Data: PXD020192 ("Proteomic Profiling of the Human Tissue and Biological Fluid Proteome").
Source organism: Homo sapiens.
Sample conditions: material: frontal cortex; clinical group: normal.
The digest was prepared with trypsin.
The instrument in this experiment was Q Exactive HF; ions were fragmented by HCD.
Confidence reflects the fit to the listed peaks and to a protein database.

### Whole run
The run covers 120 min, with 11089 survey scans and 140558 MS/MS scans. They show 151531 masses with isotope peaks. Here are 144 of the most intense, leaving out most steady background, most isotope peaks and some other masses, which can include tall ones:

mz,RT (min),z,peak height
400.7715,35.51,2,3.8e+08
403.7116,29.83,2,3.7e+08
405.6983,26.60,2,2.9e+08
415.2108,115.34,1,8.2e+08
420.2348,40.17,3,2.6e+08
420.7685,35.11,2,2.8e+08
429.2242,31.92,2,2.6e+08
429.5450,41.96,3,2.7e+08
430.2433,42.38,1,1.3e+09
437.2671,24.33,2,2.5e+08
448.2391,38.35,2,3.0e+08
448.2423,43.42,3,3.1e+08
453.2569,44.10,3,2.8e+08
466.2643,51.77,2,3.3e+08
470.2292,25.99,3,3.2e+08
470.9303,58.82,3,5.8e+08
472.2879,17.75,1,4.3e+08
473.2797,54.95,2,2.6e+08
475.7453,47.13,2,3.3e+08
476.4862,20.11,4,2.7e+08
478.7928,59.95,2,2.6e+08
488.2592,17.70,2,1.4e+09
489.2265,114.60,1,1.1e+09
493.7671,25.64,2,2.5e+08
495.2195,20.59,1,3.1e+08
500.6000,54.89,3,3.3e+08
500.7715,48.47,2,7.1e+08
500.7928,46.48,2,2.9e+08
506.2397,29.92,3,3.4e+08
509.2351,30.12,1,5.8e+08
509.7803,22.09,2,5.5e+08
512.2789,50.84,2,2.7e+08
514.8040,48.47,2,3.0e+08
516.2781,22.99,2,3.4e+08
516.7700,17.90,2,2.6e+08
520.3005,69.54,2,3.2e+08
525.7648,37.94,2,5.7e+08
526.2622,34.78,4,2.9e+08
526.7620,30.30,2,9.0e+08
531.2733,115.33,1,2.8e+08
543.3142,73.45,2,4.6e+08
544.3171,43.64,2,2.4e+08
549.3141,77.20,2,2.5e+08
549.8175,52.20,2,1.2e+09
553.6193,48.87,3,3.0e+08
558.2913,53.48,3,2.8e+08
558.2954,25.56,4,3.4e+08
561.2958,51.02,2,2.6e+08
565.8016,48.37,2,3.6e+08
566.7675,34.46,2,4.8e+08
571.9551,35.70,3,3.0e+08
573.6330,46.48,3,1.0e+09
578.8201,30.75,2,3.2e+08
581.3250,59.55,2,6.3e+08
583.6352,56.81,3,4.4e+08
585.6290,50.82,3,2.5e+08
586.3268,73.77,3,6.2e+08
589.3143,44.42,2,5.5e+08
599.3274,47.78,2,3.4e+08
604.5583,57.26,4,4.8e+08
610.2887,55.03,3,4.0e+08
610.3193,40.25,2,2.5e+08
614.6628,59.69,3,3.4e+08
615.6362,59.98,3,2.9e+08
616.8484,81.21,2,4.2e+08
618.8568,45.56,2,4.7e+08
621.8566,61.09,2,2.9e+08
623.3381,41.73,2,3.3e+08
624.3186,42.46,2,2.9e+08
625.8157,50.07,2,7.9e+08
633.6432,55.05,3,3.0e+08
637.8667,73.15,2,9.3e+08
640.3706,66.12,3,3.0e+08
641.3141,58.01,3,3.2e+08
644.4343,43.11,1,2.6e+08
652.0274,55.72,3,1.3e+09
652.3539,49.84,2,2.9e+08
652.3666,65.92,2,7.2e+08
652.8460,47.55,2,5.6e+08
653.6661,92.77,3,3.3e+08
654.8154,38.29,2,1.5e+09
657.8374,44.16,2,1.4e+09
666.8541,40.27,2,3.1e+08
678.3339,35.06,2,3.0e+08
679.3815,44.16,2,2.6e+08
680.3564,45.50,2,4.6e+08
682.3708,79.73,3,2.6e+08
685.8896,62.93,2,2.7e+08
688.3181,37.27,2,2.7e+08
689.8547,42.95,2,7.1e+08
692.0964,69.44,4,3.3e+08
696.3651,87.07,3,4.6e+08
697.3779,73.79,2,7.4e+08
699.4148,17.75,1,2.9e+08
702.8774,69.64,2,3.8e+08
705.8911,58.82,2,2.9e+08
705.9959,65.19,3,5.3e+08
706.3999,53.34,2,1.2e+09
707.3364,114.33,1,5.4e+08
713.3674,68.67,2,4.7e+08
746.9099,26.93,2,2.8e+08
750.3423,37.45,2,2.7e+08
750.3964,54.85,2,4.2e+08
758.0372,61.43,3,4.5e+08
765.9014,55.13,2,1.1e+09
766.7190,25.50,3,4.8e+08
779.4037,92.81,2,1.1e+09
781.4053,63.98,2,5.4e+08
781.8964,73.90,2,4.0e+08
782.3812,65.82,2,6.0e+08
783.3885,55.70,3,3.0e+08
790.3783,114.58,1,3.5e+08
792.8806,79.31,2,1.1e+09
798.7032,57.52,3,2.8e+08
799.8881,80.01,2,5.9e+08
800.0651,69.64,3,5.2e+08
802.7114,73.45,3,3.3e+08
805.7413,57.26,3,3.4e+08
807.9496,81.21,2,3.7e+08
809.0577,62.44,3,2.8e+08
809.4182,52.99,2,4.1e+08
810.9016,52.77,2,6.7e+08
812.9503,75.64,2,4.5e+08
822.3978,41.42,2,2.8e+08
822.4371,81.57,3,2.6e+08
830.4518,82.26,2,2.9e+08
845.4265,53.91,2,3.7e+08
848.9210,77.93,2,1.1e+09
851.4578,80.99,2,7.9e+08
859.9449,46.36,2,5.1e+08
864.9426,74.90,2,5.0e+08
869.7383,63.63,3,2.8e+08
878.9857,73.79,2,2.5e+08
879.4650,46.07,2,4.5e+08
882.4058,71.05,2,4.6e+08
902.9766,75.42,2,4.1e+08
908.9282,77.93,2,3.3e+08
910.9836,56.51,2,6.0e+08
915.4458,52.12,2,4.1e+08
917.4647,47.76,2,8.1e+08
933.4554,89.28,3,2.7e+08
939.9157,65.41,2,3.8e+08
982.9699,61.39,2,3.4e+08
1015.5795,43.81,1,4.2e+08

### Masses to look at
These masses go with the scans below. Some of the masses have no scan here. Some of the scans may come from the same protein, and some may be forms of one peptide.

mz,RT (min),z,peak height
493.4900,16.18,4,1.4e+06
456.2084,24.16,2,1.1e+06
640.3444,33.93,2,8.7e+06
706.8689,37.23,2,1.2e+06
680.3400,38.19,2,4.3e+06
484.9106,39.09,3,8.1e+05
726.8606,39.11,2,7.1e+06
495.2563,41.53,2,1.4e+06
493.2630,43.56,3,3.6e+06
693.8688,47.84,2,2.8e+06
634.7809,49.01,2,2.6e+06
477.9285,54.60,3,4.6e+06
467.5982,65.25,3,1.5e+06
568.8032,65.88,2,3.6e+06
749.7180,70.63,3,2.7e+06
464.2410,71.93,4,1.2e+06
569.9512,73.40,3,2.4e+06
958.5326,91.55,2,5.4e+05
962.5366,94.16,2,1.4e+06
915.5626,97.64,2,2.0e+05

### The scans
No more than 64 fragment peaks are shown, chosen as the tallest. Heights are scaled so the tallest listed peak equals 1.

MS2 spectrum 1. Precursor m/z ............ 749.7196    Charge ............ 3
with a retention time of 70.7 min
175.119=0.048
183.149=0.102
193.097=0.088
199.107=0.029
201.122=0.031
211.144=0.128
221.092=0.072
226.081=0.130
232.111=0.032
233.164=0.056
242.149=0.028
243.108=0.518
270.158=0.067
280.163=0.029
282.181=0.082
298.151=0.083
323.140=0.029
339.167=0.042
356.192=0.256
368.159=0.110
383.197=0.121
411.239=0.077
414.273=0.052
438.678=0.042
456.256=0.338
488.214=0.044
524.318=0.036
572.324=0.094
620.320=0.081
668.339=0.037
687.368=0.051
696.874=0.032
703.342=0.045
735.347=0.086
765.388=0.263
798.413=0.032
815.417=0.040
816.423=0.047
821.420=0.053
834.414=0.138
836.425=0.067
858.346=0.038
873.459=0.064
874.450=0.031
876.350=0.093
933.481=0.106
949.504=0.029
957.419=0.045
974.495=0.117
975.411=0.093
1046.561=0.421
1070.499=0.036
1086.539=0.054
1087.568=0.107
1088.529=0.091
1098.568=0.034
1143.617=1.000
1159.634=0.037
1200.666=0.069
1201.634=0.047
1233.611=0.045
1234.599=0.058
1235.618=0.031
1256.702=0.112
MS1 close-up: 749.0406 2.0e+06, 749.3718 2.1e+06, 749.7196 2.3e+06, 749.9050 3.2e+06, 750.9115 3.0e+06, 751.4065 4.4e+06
Marked peaks:
175.119,y1
456.256,y4
668.339,y6
765.388,y7
383.197,y7++
836.425,y8
949.504,y9
1046.561,y10
876.350,b10
975.411,b11
858.346,b10-H2O
1070.499,b12-H2O
232.111,a2
282.181,int. PLA
Candidate peptides:
  C(cam)VGSGGATEGVLLPLAPPDPSPR [highly likely]
From: Intercellular adhesion molecule 5 (ICAM5, Q9UMF0)

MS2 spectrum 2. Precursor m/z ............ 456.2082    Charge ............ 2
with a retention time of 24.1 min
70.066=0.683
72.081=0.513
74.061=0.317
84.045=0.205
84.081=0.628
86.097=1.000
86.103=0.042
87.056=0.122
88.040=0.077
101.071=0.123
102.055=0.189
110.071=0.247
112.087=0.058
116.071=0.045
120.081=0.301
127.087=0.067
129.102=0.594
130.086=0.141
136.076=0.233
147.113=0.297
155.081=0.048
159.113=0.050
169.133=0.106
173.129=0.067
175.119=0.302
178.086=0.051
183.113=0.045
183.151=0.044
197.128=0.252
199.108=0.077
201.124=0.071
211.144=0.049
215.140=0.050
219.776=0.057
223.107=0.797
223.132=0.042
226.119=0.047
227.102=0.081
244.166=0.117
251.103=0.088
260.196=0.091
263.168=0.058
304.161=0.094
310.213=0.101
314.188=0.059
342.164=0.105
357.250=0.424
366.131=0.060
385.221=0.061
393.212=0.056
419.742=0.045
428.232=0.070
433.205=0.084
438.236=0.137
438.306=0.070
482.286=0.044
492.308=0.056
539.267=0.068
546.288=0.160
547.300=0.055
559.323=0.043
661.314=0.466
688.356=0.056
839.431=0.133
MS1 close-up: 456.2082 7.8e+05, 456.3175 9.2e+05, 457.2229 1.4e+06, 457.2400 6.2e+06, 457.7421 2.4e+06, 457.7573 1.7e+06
Marked peaks:
175.119,y1
304.161,y2
433.205,y3
546.288,y4
661.314,y5
251.103,b2
366.131,b3
223.107,a2
84.045,imm E-H2O
86.097,imm L/I
88.040,imm D
102.055,imm E
112.087,imm R-NH3
136.076,imm Y
Candidate peptides:
  SYDIEER [more likely than not]
From: NADH dehydrogenase [ubiquinone] iron-sulfur protein 4, mitochondrial (NDUFS4, O43181), if the peptide is right

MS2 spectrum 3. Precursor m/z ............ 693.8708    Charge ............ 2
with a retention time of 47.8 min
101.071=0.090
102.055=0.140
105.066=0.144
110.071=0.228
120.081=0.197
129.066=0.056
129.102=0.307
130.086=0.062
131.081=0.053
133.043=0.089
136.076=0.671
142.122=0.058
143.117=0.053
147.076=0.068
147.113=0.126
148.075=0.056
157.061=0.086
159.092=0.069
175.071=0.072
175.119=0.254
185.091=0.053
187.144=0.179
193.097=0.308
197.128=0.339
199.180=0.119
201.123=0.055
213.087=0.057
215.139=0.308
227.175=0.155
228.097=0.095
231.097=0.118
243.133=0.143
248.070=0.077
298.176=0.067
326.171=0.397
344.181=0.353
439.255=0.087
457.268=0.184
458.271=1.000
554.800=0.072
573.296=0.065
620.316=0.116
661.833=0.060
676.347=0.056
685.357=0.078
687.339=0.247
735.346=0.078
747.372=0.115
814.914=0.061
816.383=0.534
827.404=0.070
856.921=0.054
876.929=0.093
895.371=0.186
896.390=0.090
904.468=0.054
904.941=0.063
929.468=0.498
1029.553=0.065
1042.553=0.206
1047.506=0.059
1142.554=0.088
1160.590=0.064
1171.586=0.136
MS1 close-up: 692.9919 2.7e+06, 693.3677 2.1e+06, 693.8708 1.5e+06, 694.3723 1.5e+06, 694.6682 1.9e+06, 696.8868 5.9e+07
Marked peaks: no ion series assigned
Candidate peptides: unidentified

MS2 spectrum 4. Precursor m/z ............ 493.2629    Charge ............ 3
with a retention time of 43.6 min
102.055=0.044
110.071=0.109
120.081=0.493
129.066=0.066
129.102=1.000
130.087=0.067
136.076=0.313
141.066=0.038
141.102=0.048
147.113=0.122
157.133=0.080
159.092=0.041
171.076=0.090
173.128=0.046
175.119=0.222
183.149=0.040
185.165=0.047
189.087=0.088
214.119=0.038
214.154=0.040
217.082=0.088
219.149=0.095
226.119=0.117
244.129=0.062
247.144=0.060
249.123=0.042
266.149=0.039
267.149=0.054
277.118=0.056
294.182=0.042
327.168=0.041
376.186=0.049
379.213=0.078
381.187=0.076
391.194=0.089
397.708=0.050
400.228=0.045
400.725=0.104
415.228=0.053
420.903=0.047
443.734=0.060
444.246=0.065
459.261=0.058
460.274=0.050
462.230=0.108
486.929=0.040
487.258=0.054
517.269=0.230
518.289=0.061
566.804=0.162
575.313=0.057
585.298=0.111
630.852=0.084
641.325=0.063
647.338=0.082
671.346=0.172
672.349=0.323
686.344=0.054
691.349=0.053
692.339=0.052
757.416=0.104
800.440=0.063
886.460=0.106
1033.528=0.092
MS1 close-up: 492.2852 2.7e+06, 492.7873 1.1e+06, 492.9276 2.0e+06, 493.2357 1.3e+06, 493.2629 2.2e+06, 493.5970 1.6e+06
Marked peaks:
175.119,y1
671.346,b6
886.460,b8
1033.528,b9
575.313,y4-NH3
214.154,a2
487.258,precursor-H2O+++
120.081,imm F
Candidate peptides:
  QLALMNSQFNRR [about even]
From: Membrane metallo-endopeptidase-like 1 (MMEL1, Q495T6), if the peptide is right

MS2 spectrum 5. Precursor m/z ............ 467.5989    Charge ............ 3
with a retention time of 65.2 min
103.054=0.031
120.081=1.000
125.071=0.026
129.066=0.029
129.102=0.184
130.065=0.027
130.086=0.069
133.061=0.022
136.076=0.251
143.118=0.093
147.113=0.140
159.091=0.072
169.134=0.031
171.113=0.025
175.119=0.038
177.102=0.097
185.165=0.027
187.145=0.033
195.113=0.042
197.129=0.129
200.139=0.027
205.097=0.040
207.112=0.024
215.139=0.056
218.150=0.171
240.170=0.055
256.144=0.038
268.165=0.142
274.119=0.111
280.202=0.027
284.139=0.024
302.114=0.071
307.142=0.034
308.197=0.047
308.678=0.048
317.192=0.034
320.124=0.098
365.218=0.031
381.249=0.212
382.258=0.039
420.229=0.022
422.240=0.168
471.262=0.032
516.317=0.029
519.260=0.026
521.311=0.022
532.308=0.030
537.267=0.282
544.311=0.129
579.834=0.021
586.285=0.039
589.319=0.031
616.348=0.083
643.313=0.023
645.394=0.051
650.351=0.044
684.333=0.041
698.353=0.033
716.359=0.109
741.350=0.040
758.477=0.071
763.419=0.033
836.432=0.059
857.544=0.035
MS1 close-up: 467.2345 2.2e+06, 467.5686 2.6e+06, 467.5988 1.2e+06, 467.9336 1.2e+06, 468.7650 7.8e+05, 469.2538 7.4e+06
Marked peaks:
147.113,y1
532.308,y4
645.394,y5
758.477,y6
857.544,y7
579.834,y9++
643.313,b5
129.102,y1-H2O
130.086,y1-NH3
215.139,a2
159.091,imm W
Candidate peptides:
  EIDWVLLEQKK [highly likely]
From: Protein kinase C epsilon type (PRKCE, Q02156)

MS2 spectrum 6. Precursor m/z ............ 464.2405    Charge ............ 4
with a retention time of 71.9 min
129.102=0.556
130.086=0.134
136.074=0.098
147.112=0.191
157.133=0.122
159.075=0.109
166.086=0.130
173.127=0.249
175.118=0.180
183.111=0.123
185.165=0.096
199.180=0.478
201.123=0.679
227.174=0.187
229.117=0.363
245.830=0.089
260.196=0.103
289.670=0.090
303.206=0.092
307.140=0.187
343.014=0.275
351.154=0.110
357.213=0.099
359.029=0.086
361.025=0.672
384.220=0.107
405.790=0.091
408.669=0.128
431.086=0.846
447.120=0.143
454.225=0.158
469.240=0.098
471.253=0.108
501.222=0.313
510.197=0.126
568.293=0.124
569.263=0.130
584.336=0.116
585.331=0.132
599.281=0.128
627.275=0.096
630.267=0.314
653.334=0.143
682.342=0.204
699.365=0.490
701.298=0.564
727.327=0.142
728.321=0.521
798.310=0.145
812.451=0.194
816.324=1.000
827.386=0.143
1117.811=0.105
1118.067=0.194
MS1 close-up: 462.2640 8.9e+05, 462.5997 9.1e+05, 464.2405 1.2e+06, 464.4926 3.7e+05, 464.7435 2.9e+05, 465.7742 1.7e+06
Marked peaks:
147.112,y1
307.140,y2
501.222,y4
630.267,y5
701.298,y6
351.154,y6++
816.324,y7
408.669,y7++
229.117,b2
357.213,b3
585.331,b5
699.365,b6
812.451,b7
129.102,y1-H2O
130.086,y1-NH3
798.310,y7-H2O
568.293,b5-NH3
682.342,b6-NH3
201.123,a2
199.180,int. IL-CO
227.174,int. IL
471.253,int. KLDN
Candidate peptides:
  DLKLDNILLDAEGHC(cam)K [almost certain]
From: Protein kinase C epsilon type (PRKCE, Q02156)

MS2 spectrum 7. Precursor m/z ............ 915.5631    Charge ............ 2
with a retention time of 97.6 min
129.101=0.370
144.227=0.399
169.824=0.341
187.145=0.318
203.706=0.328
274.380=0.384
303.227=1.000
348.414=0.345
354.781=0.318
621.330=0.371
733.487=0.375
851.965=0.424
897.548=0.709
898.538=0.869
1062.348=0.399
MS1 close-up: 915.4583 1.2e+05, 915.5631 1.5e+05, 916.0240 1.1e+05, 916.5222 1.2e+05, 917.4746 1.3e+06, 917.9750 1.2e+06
Marked peaks: no ion series assigned
Candidate peptides:
  KRPVIVHRAILGSVER [about even]
From: Threonine--tRNA ligase 1, cytoplasmic (TARS1, P26639), if the peptide is right

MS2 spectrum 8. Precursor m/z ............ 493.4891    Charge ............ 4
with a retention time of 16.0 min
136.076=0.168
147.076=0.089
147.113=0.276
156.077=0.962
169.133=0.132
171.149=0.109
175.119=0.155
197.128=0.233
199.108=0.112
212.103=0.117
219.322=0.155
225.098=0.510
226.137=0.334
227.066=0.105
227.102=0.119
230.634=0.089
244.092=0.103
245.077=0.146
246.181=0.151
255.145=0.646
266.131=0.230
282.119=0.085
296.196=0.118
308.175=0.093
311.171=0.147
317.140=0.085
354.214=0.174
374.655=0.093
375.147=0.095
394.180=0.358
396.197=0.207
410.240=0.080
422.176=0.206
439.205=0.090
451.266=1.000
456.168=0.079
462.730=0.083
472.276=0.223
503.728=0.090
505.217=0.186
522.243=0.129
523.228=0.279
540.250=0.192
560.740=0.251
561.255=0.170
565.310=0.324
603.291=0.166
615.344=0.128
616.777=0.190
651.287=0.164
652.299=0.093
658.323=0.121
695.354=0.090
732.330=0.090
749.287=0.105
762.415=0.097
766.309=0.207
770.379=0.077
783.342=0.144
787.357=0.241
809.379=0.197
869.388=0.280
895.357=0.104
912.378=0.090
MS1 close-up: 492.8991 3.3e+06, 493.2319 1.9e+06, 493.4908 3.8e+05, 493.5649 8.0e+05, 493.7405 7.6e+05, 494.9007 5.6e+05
Marked peaks:
175.119,y1
603.291,y9++
732.330,y11++
Candidate peptides:
  QHEIEELNRELEEM(ox)R [about even]
From: A-kinase anchor protein 9 (AKAP9, Q99996), if the peptide is right

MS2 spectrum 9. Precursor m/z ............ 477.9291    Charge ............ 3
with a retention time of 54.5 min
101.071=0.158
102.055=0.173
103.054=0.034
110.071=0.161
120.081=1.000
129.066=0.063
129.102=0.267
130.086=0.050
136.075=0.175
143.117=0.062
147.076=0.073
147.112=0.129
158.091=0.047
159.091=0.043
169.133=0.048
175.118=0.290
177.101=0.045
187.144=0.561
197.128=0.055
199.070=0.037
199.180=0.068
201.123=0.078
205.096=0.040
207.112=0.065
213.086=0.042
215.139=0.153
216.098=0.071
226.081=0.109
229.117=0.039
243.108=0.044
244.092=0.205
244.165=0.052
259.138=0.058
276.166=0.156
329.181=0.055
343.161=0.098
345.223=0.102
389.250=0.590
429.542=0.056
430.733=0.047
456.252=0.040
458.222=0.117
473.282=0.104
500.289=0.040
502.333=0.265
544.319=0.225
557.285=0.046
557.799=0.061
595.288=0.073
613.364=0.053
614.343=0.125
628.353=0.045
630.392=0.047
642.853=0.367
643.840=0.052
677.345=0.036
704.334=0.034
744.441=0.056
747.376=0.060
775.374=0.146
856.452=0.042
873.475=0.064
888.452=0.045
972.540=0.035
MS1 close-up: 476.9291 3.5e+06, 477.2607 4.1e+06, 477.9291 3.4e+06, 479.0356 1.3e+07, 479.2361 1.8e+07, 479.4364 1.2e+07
Marked peaks:
175.118,y1
345.223,y3
473.282,y4
544.319,y5
500.289,y9++
557.799,y10++
614.343,y11++
642.853,y12++
205.096,b2
704.334,b6
775.374,b7
888.452,b8
158.091,y1-NH3
456.252,y4-NH3
177.101,a2
747.376,a7
101.071,imm Q
120.081,imm F
Candidate peptides:
  FGIDRDAIAQAVR [almost certain]
From: Transketolase (TKT, P29401)

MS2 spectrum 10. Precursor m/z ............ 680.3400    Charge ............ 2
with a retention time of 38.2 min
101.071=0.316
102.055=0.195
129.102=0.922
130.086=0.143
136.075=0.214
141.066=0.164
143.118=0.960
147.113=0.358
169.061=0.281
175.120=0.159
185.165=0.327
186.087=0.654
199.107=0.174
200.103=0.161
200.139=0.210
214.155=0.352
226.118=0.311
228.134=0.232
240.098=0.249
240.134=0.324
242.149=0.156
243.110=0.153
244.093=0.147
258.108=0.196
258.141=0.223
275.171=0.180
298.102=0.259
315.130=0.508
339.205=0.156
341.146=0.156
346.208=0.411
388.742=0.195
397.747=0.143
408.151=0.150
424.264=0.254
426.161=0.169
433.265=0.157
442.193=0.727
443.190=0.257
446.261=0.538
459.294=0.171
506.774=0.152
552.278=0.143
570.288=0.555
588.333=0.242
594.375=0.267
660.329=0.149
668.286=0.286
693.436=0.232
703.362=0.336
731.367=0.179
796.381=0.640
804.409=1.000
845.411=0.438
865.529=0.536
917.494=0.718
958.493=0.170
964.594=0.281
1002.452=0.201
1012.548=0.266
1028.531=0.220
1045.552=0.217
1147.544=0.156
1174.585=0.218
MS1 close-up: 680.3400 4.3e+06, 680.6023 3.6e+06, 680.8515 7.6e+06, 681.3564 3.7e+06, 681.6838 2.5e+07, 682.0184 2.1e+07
Marked peaks:
147.113,y1
275.171,y2
346.208,y3
459.294,y4
588.333,y5
703.362,y6
804.409,y7
917.494,y8
1045.552,y9
1174.585,y10
186.087,b2
315.130,b3
443.190,b4
129.102,y1-H2O
130.086,y1-NH3
1028.531,y9-NH3
169.061,b2-NH3
298.102,b3-NH3
426.161,b4-NH3
101.071,imm Q
102.055,imm E
Candidate peptides:
  ANEQLTDELAQK [almost certain]
From: Kinesin heavy chain isoform 5C (KIF5C, O60282)

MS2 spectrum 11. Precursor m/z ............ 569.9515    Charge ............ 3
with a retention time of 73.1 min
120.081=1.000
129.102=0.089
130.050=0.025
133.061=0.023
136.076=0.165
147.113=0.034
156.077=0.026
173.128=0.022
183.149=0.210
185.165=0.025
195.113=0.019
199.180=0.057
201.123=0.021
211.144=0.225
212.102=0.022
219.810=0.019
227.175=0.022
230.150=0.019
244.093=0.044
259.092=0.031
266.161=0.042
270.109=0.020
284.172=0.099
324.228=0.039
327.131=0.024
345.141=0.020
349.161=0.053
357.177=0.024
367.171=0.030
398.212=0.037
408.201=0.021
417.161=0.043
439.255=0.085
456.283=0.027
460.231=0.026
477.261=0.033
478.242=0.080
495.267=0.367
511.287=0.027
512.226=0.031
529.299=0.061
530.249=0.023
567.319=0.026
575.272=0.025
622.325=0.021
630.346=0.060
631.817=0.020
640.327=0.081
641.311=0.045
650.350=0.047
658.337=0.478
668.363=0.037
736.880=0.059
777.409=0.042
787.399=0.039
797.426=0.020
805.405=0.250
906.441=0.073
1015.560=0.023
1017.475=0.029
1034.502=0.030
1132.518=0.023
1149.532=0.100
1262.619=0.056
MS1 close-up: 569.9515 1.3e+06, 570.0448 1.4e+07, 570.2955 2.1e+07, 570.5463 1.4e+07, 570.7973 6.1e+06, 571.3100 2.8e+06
Marked peaks:
147.113,y1
284.172,y2
201.123,b2
129.102,y1-H2O
266.161,y2-H2O
173.128,a2
120.081,imm F
Candidate peptides:
  SLFRASDESVLSMHK picked at isotope +1 [less likely]
  ESTTRLQELEQENK picked at isotope +3 [less likely]
The evidence is split between these peptides.

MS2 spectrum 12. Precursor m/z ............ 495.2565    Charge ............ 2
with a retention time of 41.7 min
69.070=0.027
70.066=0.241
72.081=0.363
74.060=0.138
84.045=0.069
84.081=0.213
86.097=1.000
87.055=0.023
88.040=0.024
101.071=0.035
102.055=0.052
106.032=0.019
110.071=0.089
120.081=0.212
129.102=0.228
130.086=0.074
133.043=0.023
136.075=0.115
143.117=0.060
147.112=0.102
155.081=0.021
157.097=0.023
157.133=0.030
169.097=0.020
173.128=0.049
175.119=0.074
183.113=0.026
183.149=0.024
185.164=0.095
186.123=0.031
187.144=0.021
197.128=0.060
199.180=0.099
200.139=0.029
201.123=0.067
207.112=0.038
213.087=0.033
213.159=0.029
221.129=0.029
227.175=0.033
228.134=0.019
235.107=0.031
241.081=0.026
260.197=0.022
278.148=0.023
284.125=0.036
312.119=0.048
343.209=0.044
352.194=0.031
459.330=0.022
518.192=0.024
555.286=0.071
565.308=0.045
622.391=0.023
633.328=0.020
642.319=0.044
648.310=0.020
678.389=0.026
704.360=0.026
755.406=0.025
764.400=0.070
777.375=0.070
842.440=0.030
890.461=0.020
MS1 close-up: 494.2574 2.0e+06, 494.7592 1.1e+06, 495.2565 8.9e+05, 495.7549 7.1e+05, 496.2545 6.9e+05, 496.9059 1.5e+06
Marked peaks:
175.119,y1
343.209,y3
555.286,y5
278.148,y5++
642.319,y6
755.406,y7
842.440,y8
235.107,b2
207.112,a2
284.125,int. PDA
70.066,imm P
86.097,imm L/I
88.040,imm D
120.081,imm F
Candidate peptides:
  FSLSPDAPR [more likely than not]
From: Intercellular adhesion molecule 5 (ICAM5, Q9UMF0), if the peptide is right

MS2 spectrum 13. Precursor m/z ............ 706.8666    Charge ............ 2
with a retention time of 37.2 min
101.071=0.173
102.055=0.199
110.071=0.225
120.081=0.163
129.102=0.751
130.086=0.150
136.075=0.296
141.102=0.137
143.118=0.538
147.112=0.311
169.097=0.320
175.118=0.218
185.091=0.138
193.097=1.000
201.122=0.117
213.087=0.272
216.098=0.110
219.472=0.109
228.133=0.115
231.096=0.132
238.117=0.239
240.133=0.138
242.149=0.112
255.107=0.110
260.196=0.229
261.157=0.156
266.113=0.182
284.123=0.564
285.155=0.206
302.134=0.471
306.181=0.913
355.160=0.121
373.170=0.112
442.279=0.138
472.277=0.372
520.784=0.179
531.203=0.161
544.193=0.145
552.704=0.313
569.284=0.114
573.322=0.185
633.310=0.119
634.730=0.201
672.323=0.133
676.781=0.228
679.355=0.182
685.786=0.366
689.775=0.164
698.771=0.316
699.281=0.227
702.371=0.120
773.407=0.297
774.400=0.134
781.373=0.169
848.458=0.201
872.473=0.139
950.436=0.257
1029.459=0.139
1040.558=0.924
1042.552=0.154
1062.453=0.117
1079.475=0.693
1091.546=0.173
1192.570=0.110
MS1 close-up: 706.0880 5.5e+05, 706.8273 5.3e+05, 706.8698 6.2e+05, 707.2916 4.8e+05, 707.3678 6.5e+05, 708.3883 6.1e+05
Marked peaks:
147.112,y1
260.196,y2
472.277,y4
573.322,y5
702.371,y6
773.407,y7
872.473,y8
1040.558,y10
520.784,y10++
231.096,b2
302.134,b3
373.170,b4
129.102,y1-H2O
130.086,y1-NH3
213.087,b2-H2O
284.123,b3-H2O
355.160,b4-H2O
102.055,a1
240.133,int. AAP
242.149,int. AVA
Candidate peptides:
  ETAAPAVAETPDIK [almost certain]
From: Small ribosomal subunit protein uS7 (RPS5, P46782)

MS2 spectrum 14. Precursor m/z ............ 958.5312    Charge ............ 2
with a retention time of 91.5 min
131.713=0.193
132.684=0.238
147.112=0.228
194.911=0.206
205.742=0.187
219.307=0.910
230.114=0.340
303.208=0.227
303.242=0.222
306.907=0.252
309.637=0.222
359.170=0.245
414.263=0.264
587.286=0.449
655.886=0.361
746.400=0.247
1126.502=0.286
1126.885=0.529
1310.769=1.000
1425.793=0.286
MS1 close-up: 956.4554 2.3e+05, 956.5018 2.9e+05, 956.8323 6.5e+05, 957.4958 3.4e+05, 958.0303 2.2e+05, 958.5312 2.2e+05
Marked peaks:
147.112,y1
746.400,y6
1310.769,y11
655.886,y11++
1425.793,y12
230.114,b2
359.170,b3-H2O
587.286,b5-H2O
Candidate peptides:
  QTFIDPLQLLQDKDLK picked at isotope +1 [highly likely]
From: Endophilin-A3 (SH3GL3, Q99963)

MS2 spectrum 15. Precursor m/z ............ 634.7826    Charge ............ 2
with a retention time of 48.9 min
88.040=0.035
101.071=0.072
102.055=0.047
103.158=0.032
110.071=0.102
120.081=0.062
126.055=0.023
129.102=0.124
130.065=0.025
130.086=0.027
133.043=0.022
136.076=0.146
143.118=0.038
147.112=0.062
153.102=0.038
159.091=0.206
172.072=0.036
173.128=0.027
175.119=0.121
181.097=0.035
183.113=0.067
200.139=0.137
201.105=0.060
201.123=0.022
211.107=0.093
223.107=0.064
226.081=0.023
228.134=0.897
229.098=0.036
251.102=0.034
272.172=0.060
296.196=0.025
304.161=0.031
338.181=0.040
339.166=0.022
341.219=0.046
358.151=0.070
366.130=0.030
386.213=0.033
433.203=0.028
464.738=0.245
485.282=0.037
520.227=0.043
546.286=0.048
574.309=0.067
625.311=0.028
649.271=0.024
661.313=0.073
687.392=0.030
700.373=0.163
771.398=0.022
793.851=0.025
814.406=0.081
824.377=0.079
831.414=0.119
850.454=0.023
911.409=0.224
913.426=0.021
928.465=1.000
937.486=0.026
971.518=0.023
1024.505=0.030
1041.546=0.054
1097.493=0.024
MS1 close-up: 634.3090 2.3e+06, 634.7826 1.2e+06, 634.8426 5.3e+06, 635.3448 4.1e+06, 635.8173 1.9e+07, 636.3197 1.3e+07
Marked peaks:
175.119,y1
304.161,y2
433.203,y3
546.286,y4
661.313,y5
824.377,y6
911.409,y7
1097.493,y8
172.072,b2
358.151,b3
88.040,imm D
102.055,imm E
136.076,imm Y
159.091,imm W
Candidate peptides:
  NGWSYDIEER [almost certain]
From: NADH dehydrogenase [ubiquinone] iron-sulfur protein 4, mitochondrial (NDUFS4, O43181)

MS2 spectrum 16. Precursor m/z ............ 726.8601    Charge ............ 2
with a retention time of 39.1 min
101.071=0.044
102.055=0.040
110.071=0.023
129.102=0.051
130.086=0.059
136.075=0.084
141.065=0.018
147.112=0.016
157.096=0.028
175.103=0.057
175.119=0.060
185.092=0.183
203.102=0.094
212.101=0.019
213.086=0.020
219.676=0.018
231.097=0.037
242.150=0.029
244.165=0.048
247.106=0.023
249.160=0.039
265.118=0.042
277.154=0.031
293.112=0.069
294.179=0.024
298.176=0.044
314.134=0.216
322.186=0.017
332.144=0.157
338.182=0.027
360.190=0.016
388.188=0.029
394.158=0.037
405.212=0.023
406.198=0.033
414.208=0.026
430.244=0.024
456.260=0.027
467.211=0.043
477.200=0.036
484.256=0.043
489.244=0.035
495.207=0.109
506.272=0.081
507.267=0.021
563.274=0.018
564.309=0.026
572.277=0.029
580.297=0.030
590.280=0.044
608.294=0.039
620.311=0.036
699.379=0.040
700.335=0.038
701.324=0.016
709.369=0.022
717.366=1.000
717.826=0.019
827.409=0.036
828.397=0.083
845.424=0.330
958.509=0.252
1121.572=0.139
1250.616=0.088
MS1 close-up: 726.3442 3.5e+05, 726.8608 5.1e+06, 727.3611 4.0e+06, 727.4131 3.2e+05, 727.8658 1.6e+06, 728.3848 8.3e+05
Marked peaks:
175.119,y1
338.182,y2
506.272,y4
620.311,y5
717.366,y6
845.424,y7
958.509,y8
1121.572,y9
1250.616,y10
203.102,b2
332.144,b3
495.207,b4
608.294,b5
489.244,y4-NH3
700.335,y6-NH3
828.397,y7-NH3
185.092,b2-H2O
314.134,b3-H2O
477.200,b4-H2O
590.280,b5-H2O
467.211,a4
580.297,a5
212.101,int. PN
213.086,int. TE-H2O
231.097,int. TE
242.150,int. LQ
249.160,int. YL-CO
265.118,int. EY-CO
277.154,int. YL
293.112,int. EY
388.188,int. EYL-H2O
394.158,int. TEY
405.212,int. YLQ
406.198,int. EYL
101.071,imm Q
102.055,imm E
136.075,imm Y
Candidate peptides:
  TTEYLQPNPAYR [almost certain]
From: Endophilin-A3 (SH3GL3, Q99963)

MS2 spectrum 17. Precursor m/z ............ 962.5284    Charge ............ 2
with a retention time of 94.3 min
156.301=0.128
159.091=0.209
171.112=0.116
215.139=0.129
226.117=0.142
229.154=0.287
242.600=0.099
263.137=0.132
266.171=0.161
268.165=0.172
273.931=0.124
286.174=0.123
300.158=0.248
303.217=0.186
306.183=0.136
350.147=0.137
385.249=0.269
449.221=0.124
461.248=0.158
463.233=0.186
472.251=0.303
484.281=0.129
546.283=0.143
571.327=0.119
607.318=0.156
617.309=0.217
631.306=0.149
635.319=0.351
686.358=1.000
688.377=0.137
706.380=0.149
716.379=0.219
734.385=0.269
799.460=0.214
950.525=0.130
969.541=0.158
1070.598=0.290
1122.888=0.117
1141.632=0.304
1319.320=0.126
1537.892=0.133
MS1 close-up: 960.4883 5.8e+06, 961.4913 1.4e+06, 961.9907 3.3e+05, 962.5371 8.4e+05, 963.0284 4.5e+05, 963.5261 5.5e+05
Marked peaks:
461.248,y3
686.358,y5
799.460,y6
969.541,y8
1070.598,y9
1141.632,y10
571.327,y10++
300.158,b3
268.165,int. LAT-H2O
286.174,int. LAT
159.091,imm W
Candidate peptides:
  IADLGEALATAVIPQWQK [highly likely]
From: Alanine--tRNA ligase, cytoplasmic (AARS1, P49588)

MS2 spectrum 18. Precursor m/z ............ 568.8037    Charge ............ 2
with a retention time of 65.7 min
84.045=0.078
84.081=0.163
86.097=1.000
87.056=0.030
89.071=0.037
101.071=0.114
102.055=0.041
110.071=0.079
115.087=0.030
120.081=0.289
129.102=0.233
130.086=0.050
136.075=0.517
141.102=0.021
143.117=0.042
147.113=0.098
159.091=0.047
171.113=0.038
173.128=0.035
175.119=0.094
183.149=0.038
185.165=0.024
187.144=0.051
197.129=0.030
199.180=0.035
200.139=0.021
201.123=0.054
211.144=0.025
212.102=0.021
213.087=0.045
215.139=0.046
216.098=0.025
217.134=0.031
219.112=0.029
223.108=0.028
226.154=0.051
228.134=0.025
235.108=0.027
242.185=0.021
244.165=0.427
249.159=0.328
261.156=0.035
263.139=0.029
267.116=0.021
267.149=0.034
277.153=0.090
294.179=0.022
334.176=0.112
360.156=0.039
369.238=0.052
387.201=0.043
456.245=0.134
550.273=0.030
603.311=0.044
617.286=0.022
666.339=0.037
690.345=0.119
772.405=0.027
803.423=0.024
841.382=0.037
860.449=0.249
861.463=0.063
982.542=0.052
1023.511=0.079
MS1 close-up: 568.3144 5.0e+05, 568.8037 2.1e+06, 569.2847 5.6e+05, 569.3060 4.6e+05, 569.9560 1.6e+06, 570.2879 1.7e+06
Marked peaks:
147.113,y1
244.165,y2
456.245,y4
603.311,y5
690.345,y6
803.423,y7
860.449,y8
1023.511,y9
277.153,b2
334.176,b3
129.102,y1-H2O
130.086,y1-NH3
226.154,y2-H2O
249.159,a2
143.117,int. GI-CO
171.113,int. GI
173.128,int. IS-CO
201.123,int. IS
213.087,int. PD
235.108,int. SF
360.156,int. FPD
84.081,imm K-NH3
86.097,imm L/I
120.081,imm F
136.075,imm Y
Candidate peptides:
  IYGISFPDPK [almost certain]
From: Threonine--tRNA ligase 1, cytoplasmic (TARS1, P26639)

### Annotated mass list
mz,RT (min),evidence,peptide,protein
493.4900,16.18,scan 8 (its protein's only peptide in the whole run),QHEIEELNRELEEM(ox)R (only a guess),"AKAP9, if the peptide is right (rests on one peptide)"
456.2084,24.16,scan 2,SYDIEER (uncertain),"NDUFS4, if the peptide is right"
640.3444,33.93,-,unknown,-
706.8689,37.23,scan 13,ETAAPAVAETPDIK,RPS5
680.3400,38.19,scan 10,ANEQLTDELAQK,KIF5C
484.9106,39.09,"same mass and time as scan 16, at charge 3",TTEYLQPNPAYR,SH3GL3
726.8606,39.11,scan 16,TTEYLQPNPAYR,SH3GL3
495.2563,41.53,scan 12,FSLSPDAPR (uncertain),"ICAM5, if the peptide is right"
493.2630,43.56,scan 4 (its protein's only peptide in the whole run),QLALMNSQFNRR (uncertain),"MMEL1, if the peptide is right (rests on one peptide)"
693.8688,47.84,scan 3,unknown,-
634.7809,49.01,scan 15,NGWSYDIEER,NDUFS4
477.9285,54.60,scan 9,FGIDRDAIAQAVR,TKT
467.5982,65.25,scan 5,EIDWVLLEQKK,PRKCE
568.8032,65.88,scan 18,IYGISFPDPK,TARS1
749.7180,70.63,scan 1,C(cam)VGSGGATEGVLLPLAPPDPSPR,ICAM5
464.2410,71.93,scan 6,DLKLDNILLDAEGHC(cam)K,PRKCE
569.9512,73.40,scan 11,SLFRASDESVLSMHK picked at isotope +1 (only a guess),-
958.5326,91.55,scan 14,QTFIDPLQLLQDKDLK picked at isotope +1,SH3GL3
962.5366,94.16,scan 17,IADLGEALATAVIPQWQK,AARS1
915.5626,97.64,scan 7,KRPVIVHRAILGSVER (only a guess),"TARS1, if the peptide is right"

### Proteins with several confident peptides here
- Scans 5 and 6: 2 peptides of Protein kinase C epsilon type (PRKCE, Q02156). These scans cover residues 532-547 and 670-680 of its 737 residues.
- Scans 14 and 16: 2 peptides of Endophilin-A3 (SH3GL3, Q99963). These scans cover residues 54-65 and 137-152 of its 347 residues.